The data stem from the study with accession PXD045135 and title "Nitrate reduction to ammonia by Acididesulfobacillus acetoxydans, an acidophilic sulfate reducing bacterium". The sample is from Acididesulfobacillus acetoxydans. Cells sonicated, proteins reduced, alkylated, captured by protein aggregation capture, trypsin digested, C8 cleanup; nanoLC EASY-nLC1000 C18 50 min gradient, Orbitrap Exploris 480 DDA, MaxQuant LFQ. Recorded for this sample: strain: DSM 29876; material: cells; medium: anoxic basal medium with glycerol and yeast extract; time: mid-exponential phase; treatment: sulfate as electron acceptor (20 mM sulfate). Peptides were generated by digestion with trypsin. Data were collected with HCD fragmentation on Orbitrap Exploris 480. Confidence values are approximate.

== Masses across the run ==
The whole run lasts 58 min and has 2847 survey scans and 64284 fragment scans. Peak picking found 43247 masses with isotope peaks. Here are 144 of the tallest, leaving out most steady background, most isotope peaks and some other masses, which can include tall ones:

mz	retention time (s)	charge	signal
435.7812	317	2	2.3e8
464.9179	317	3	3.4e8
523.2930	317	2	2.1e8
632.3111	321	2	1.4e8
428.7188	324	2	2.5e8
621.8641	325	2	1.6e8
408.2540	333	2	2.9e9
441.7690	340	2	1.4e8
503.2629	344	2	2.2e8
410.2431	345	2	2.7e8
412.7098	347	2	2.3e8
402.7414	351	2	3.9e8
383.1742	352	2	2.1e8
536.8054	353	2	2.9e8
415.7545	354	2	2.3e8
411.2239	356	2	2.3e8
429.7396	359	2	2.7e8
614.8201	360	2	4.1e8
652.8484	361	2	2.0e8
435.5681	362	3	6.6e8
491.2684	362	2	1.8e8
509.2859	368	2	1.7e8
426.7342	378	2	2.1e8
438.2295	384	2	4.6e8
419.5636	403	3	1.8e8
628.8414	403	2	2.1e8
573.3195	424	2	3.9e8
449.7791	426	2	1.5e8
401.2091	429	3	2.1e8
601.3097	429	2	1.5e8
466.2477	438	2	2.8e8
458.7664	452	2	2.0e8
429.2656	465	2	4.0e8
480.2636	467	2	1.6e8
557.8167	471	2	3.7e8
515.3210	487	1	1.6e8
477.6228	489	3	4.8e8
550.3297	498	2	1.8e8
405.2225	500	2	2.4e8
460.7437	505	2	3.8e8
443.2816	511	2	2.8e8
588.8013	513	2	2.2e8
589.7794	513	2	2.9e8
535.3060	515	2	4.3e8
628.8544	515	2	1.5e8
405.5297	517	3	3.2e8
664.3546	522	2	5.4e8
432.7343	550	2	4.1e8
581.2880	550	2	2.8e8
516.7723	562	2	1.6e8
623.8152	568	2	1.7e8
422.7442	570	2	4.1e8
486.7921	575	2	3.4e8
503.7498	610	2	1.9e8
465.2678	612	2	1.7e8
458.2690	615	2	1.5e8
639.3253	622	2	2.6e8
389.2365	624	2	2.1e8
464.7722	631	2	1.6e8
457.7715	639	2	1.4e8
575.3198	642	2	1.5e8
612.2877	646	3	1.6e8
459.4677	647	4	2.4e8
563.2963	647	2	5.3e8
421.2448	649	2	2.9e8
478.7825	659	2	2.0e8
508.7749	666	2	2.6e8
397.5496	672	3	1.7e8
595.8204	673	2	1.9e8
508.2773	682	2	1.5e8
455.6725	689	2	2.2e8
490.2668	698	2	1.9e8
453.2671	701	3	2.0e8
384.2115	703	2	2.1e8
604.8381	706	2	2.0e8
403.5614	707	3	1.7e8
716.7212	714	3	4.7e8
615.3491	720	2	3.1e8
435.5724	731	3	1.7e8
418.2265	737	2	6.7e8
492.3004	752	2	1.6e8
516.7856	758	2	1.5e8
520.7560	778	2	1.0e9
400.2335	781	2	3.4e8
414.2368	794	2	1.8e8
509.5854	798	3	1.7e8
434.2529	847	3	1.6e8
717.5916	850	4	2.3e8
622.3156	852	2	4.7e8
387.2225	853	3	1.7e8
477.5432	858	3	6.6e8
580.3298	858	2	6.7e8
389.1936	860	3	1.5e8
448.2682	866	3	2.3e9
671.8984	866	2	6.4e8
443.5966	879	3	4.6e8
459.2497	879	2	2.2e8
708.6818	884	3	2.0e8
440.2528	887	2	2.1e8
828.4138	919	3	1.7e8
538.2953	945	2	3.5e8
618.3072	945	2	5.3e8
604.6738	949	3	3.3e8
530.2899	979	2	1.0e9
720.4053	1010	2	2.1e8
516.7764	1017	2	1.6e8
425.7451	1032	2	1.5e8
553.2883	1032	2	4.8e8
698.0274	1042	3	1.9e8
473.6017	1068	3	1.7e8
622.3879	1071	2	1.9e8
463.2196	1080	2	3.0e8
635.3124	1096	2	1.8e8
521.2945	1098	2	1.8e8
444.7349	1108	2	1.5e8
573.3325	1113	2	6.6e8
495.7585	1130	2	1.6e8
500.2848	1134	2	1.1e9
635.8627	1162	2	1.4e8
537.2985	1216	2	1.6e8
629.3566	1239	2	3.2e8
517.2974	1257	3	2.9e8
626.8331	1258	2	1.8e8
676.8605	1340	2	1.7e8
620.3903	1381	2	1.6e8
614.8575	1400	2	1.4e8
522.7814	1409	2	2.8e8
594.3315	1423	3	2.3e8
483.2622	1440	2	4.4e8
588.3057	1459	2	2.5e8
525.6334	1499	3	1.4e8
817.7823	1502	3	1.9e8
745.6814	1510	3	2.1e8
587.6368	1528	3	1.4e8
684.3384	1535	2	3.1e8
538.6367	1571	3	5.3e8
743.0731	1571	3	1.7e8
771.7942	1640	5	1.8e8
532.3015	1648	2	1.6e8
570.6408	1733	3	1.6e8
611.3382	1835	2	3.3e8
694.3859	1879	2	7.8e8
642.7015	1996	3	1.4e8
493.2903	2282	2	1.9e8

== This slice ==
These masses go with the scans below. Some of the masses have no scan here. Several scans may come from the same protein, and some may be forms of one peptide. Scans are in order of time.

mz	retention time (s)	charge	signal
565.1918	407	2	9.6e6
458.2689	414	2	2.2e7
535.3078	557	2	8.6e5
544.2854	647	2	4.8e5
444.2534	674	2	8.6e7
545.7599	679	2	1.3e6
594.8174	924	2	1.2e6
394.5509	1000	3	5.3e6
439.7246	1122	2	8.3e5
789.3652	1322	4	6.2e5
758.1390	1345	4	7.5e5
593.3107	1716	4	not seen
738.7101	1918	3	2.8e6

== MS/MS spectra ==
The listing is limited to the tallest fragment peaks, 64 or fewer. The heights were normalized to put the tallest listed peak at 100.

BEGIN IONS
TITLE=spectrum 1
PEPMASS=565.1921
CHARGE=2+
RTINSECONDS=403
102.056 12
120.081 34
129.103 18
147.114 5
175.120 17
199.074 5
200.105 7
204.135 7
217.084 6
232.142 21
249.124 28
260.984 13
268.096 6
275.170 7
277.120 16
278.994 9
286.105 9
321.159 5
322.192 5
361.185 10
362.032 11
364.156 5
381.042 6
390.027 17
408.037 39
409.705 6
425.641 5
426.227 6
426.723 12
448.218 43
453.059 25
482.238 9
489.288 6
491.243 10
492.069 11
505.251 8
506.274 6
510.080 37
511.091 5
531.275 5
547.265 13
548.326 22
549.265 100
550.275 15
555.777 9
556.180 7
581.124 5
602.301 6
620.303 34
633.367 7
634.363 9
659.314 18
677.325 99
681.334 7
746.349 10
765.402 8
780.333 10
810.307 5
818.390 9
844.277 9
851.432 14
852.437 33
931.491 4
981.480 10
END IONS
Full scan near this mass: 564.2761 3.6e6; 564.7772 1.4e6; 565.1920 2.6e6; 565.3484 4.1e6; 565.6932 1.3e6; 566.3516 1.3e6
Matched peaks: none
Possible identities: unassigned

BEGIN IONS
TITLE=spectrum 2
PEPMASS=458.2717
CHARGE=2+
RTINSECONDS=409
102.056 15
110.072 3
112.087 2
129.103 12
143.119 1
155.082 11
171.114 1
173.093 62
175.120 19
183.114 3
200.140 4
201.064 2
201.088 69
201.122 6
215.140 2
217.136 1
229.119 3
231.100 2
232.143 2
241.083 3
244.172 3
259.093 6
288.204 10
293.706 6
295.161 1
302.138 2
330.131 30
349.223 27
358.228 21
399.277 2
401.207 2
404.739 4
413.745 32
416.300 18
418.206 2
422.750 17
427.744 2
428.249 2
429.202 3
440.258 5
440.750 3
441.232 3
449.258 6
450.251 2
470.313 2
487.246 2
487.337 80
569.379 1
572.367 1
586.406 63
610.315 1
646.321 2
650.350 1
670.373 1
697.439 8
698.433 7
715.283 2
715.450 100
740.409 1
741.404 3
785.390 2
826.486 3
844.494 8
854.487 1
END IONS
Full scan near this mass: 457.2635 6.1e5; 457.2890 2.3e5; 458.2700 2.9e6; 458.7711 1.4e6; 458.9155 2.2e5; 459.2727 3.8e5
Matched peaks:
y(6) 715.450
y(4) 487.337
b(2) 201.088
y(5) 586.406
a(2) 173.093
y(7)-H2O++ 413.745
b(3) 330.131
y(6)-H2O++ 349.223
y(6)++ 358.228
y(1) 175.120
y(3) 416.300
y(7)++ 422.750
Imm-E 102.056
y(2) 288.204
y(7) 844.494
y(6)-H2O 697.439
y(5)++ 293.706
int(EV-CO) 201.122
int(EE) 259.093
int(AK) 200.140
y(4)++ 244.172
y(7)-H2O 826.486
b(4) 429.202
int(EV) 229.119
int(EE-H2O) 241.083
y(4)-NH3 470.313
int(EVAK) 428.249
int(EE-CO) 231.100
y(3)-NH3 399.277
a(3) 302.138
a(4) 401.207
Imm-R-NH3 112.087
int(VA-CO) 143.119
int(VA) 171.114
y(5)-NH3 569.379
Possible identities:
1. AEEVAKLR (99%)

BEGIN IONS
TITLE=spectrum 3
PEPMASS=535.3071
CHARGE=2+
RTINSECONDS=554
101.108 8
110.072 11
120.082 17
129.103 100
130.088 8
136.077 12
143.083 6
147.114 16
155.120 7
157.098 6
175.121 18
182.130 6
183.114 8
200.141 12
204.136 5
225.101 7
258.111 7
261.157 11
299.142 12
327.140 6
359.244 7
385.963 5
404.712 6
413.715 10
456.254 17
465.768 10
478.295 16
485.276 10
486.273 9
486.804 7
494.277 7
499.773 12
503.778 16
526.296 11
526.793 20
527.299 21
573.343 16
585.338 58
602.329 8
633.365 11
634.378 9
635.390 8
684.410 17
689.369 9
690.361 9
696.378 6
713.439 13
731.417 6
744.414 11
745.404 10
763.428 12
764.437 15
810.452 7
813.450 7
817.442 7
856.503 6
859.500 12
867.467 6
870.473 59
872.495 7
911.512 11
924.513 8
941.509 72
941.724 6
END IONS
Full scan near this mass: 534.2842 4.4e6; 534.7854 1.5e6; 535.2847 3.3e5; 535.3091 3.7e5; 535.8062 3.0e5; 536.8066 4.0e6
Matched peaks:
y(9) 941.509
y(8) 870.473
y(5) 585.338
precursor-NH3++ M+1 527.299
precursor-NH3++ 526.793
y(1) 175.121
y(6) 684.410
b(2) 200.141
precursor-H2O++ 526.296
b(5) 485.276
b(2)-NH3 183.114
a(1) 101.108
y(7) 813.450
int(AGE) 258.111
y(3) 359.244
b(2)-H2O 182.130
Possible identities:
1. KAGEVPEAIR (99%)

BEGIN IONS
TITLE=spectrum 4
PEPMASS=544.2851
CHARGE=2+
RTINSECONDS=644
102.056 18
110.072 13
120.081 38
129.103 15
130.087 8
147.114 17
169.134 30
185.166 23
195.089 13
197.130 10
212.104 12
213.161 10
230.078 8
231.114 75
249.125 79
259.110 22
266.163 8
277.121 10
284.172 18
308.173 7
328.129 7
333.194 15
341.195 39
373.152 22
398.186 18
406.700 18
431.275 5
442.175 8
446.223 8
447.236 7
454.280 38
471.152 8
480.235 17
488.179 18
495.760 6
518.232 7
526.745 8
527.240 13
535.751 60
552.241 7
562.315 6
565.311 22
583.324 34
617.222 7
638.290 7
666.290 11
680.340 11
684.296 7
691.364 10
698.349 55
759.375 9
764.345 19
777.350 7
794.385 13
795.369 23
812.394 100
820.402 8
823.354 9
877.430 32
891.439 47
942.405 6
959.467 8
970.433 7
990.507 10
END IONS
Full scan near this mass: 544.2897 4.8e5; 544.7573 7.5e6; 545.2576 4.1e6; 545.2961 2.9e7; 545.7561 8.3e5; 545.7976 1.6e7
Matched peaks:
y(8) 891.439
a(2) 169.134
Imm-E 102.056
b(2) 197.130
y(6) 691.364
y(9) 990.507
y(7) 820.402
y(8)++ 446.223
y(9)++ 495.760
y(5) 562.315
y(4) 431.275
Possible identities:
1. PVAEEMGKAR (90%)

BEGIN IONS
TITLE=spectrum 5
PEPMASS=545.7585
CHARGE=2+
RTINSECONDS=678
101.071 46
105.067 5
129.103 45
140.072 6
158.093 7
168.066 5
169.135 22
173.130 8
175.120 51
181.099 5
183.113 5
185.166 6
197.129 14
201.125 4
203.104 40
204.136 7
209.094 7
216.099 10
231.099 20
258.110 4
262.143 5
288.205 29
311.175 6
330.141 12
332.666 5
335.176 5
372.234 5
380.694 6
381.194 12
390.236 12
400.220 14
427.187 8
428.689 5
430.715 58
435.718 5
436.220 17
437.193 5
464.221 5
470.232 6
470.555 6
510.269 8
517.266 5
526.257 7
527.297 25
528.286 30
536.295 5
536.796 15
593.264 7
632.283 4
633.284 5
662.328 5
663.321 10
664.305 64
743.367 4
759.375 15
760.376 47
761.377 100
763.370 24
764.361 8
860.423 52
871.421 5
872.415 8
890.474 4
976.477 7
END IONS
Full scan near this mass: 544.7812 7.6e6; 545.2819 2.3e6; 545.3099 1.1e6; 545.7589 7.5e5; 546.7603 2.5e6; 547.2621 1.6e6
Matched peaks:
y(6) 664.305
y(8)++ 430.715
y(8) 860.423
y(1)-H2O 129.103
a(2) 203.104
y(7) 763.370
b(2) 231.099
y(2) 204.136
int(PVAEE) 526.257
y(5) 593.264
y(3) 335.176
y(4) 464.221
Possible identities:
1. TEPVAEEMGK (99%)

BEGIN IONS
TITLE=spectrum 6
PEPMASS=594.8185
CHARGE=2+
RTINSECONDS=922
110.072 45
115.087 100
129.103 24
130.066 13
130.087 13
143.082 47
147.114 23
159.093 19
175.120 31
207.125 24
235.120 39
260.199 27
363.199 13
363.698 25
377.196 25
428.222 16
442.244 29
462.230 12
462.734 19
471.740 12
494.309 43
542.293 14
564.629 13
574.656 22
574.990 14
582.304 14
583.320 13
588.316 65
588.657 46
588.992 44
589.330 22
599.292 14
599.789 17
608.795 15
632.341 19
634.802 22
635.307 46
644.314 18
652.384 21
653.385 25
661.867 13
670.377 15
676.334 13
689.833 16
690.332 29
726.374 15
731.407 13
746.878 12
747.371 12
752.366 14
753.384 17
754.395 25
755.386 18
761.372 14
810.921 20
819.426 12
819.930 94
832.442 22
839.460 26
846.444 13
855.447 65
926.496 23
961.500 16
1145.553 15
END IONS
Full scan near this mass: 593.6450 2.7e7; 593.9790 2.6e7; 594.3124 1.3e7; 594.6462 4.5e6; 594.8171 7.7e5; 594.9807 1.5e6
Matched peaks:
y(1) 175.120
y(5) 632.341
y(8) 961.500
y(6) 731.407
Possible identities:
1. LNETVEQSLR (90%)

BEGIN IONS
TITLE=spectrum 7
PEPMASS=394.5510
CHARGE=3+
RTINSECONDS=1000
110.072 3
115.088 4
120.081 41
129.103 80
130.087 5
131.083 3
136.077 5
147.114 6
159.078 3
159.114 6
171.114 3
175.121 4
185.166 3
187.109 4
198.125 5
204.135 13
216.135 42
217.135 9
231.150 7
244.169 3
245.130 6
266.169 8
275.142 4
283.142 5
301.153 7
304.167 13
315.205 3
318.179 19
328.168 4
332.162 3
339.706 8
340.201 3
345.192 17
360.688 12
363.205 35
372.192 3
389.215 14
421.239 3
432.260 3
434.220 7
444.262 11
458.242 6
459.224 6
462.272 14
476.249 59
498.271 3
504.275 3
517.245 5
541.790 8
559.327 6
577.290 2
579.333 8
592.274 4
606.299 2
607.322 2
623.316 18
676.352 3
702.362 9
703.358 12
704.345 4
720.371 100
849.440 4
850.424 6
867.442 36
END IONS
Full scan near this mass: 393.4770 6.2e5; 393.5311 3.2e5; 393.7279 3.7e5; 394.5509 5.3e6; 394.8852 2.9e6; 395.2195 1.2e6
Matched peaks:
y(7) 720.371
y(1)-H2O 129.103
y(5) 476.249
int(SK) 216.135
Imm-F 120.081
y(8) 867.442
int(SKF) 363.205
y(3) 318.179
y(6) 623.316
b(6)-NH3++ 345.192
b(4) 462.272
y(4) 389.215
y(2) 204.135
y(7)++ 360.688
b(4)-H2O 444.262
y(7)-H2O 702.362
int(FP-CO) 217.135
y(10)++ 541.790
y(3)-NH3 301.153
y(8)++ 434.220
b(5) 559.327
a(2) 159.114
int(FP) 245.130
y(1) 147.114
y(5)-H2O 458.242
y(8)-NH3 850.424
y(5)-NH3 459.224
int(SK-H2O) 198.125
y(1)-NH3 130.087
int(PFSAN) 517.245
b(2) 187.109
y(8)-H2O 849.440
b(3) 315.205
int(SA-CO) 131.083
int(SA) 159.078
int(PFS) 332.162
y(9)++ 498.271
y(4)-NH3 372.192
y(6)-NH3 606.299
Possible identities:
1. VSKFPFSANGK (99%)

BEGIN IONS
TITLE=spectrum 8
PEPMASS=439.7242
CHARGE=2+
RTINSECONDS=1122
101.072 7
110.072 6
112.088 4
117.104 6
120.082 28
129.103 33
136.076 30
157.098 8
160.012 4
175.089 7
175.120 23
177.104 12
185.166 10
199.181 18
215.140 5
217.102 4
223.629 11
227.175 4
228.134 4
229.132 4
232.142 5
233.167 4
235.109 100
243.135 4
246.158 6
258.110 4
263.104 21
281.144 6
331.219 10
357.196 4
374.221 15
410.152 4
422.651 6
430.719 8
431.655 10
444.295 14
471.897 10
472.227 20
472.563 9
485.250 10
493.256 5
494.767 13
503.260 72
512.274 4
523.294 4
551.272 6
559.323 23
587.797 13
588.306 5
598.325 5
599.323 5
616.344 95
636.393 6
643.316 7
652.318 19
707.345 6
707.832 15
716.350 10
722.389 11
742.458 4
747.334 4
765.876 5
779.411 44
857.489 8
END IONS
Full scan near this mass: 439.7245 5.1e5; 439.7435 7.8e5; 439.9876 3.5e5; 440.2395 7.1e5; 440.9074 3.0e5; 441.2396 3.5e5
Matched peaks:
a(2) 235.109
y(5) 616.344
y(4) 503.260
Imm-F 120.082
y(1) 175.120
b(2) 263.104
y(3) 374.221
y(4)-H2O 485.250
precursor-H2O++ 430.719
Imm-Q 101.072
y(2) 246.158
y(5)-NH3 599.323
int(LE-CO) 215.140
Imm-R-NH3 112.088
int(EQ) 258.110
int(LE) 243.135
y(2)-NH3 229.132
Possible identities:
1. DFLEQAR (99%)
Likely also present: VGYDLVGR (2+, m/z 439.74): b(2) 157.098, y(2) 232.142, y(4) 444.295, y(5) 559.323, y(6) 722.389, y(7) 779.411

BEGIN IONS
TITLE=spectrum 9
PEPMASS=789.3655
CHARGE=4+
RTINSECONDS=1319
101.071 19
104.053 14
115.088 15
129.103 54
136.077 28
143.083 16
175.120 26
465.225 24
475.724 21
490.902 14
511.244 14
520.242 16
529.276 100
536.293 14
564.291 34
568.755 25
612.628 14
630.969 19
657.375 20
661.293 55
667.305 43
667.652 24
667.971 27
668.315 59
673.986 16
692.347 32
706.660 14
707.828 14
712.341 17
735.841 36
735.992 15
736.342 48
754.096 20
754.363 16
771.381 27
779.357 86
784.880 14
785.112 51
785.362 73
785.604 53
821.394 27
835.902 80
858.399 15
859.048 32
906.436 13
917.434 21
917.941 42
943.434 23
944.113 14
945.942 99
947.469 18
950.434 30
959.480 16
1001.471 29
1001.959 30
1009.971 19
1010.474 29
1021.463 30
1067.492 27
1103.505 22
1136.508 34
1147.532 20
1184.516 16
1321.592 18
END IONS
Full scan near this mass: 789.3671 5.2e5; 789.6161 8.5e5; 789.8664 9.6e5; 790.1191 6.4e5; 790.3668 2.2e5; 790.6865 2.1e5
Matched peaks:
y(4) 529.276
y(16)++ 945.942
y(13)++ 779.357
y(14)++ 835.902
precursor-NH3++++ M+1 785.362
b(13)++ 661.293
precursor-NH3++++ 785.112
y(12)++ M+1 736.342
y(11)++ 667.305
y(15)++ M+1 917.941
y(12)++ 735.841
b(11) 1136.508
b(6) 564.291
b(7) 692.347
b(9) 950.434
b(10) 1021.463
y(17)-NH3++ 1001.471
y(17)++ M+1 1010.474
Imm-Y 136.077
y(6)-NH3 771.381
b(8) 821.394
y(18)++ 1067.492
y(1) 175.120
b(11)++ 568.755
b(5) 465.225
b(9)++ 475.724
y(15)++ 917.434
y(5) 657.375
y(10) 1147.532
y(17)++ 1009.971
y(16)+++ 630.969
Imm-Q 101.071
b(13) 1321.592
b(2) 143.083
y(8) 959.480
a(2) 115.088
y(12)+++ 490.902
b(10)++ 511.244
Imm-M 104.053
a(6) 536.293
Possible identities:
1. AAGQHVQEEADQGYISHWGMNGMKPQER (99%)

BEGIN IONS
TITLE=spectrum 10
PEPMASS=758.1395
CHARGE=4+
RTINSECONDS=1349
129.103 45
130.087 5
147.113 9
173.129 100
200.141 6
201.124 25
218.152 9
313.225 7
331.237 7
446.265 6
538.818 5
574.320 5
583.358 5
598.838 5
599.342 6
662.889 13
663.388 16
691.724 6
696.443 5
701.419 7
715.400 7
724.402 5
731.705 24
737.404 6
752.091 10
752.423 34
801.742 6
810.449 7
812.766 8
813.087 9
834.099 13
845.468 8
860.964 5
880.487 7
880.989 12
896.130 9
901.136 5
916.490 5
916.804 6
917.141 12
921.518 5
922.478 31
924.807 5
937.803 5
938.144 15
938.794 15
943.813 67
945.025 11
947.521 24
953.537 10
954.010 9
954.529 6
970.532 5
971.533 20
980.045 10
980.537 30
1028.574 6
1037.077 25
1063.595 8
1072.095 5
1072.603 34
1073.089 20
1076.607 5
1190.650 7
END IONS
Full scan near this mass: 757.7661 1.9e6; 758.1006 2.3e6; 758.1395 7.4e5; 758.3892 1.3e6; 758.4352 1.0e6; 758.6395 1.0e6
Matched peaks:
a(2) 173.129
y(27)+++ 943.813
y(1)-H2O 129.103
b(2) 201.124
b(27)+++ 938.144
y(23)+++ 834.099
y(1) 147.113
y(2) 218.152
y(13)++ 701.419
y(15)++ 810.449
y(4) 446.265
y(22)+++ 801.742
y(16)+++ 574.320
y(1)-NH3 130.087
y(26)+++ 924.807
y(16)++ 860.964
Possible identities:
1. SLGSANPHNM[+15.9949]VNATM[+15.9949]AGLTSLKRAEEVAK (90%)
Likely also present: KAIAQAIEQKDKPYLQDLAK (3+, m/z 757.77): b(2) 200.141, b(3) 313.225, y(3) 331.237, b(6) 583.358, b(7) 696.443, y(8) 947.521, y(10) 1190.650

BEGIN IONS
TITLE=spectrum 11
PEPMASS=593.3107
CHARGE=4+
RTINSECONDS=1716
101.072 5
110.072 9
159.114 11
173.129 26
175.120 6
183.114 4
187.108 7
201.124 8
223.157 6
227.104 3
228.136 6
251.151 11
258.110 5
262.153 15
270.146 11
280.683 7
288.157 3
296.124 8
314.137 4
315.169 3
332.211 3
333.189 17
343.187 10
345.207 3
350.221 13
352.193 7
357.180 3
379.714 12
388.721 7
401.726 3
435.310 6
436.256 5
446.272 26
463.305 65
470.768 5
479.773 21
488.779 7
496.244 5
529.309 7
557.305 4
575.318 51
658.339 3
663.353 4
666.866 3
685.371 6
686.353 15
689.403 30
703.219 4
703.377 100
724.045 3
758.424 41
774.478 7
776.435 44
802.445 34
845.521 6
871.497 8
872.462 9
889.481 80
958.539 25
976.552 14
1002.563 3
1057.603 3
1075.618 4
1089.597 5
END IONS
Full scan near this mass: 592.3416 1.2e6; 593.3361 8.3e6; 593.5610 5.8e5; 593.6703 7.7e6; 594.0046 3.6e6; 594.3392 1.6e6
Matched peaks:
a(2) 173.129
y(9)-H2O 958.539
y(9)-H2O++ 479.773
y(9) 976.552
y(16)++ 872.462
Imm-H 110.072
b(2) 201.124
y(9)++ 488.779
y(7) 774.478
y(1) 175.120
y(8) 845.521
b(2)-H2O 183.114
y(21)+++ 724.045
Possible identities:
1. SLGSANPHNMVNATMAGLTSLKR (90%)
Likely also present: HIVIPESISVQELASR (3+, m/z 593.34): b(2) 251.151, y(2) 262.153, y(3) 333.189, b(3) 350.221, y(4) 446.272, b(4) 463.305, y(5) 575.318, b(6) 689.403, y(6) 703.377, b(7) 776.435, y(7) 802.445, y(8) 889.481, y(9) 1002.563, b(10) 1075.618, y(10) 1089.597

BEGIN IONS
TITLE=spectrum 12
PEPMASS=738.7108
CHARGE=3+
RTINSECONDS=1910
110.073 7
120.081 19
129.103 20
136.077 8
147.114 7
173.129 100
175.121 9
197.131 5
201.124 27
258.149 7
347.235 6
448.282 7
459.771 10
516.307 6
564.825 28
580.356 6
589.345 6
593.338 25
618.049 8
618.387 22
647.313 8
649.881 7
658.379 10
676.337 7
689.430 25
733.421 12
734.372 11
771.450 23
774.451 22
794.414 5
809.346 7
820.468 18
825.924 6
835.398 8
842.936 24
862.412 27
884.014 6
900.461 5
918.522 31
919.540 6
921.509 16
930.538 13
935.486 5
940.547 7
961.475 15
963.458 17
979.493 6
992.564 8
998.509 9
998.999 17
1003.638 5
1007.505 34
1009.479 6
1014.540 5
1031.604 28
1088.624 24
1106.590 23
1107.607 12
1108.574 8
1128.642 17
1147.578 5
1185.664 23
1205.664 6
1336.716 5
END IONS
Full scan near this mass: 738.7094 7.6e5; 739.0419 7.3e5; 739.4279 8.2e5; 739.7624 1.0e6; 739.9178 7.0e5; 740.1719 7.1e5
Relative to scan 11, the neutral mass is about 156.10 Da lighter. Recurring here: that scan's b(2). Shifted by that mass, divided by the ion's charge: scan 11's y(7) to 618.387 (y(6) here), y(8) to 689.430 (y(7) here), y(9) to 820.468 (y(8) here), y(16)++ to 794.414 (y(15)++ here).
Matched peaks:
a(2) 173.129
y(20)++ 1007.505
b(2) 201.124
y(7) 689.430
y(16)++ 842.936
y(11) 1106.590
y(6) 618.387
y(1)-H2O 129.103
y(8) 820.468
y(20)-NH3++ 998.999
y(9) 921.509
y(20)-H2O++ 998.509
y(10) 992.564
b(13)++ 647.313
y(4) 448.282
y(1) 147.114
b(3) 258.149
Imm-H 110.073
y(3) 347.235
y(12) 1205.664
b(10) 1009.479
y(13) 1336.716
y(15)++ 794.414
y(18)++ 935.486
Possible identities:
1. SLGSANPHNMVNATMAGLTSLK (99%)

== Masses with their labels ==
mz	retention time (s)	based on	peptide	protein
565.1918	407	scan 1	not assigned	-
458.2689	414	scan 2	AEEVAKLR	rpsE
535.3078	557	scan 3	KAGEVPEAIR	rpsE
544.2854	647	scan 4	PVAEEMGKAR	Dihydrolipoyl dehydrogenase (A0A8S0Y4F7)
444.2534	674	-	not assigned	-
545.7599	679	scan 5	TEPVAEEMGK	Dihydrolipoyl dehydrogenase (A0A8S0Y4F7)
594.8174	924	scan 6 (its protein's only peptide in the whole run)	LNETVEQSLR	Phosphate import ATP-binding protein PstB (A0A8S0W3K6) (rests on one peptide)
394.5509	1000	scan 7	VSKFPFSANGK	Dihydrolipoyl dehydrogenase (A0A8S0Y4F7)
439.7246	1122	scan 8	DFLEQAR	nadD
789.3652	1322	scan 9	AAGQHVQEEADQGYISHWGMNGMKPQER	Cysteine-rich secretory protein family (A0A8S0Y2M1)
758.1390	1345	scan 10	SLGSANPHNM[+15.9949]VNATM[+15.9949]AGLTSLKRAEEVAK	rpsE
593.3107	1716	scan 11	SLGSANPHNMVNATMAGLTSLKR	rpsE
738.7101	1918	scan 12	SLGSANPHNMVNATMAGLTSLK	rpsE

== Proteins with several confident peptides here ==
- Scans 2, 3, 10, 11 and 12: 5 peptides of Small ribosomal subunit protein uS5 (rpsE, A0A8S0W1Z3). These scans cover residues 52-61 and 127-157 of its 166 residues.
- Scans 4, 5 and 7: 3 peptides of Dihydrolipoyl dehydrogenase (DEACI_0206, A0A8S0Y4F7). These scans cover residues 175-186 and 430-440 of its 520 residues.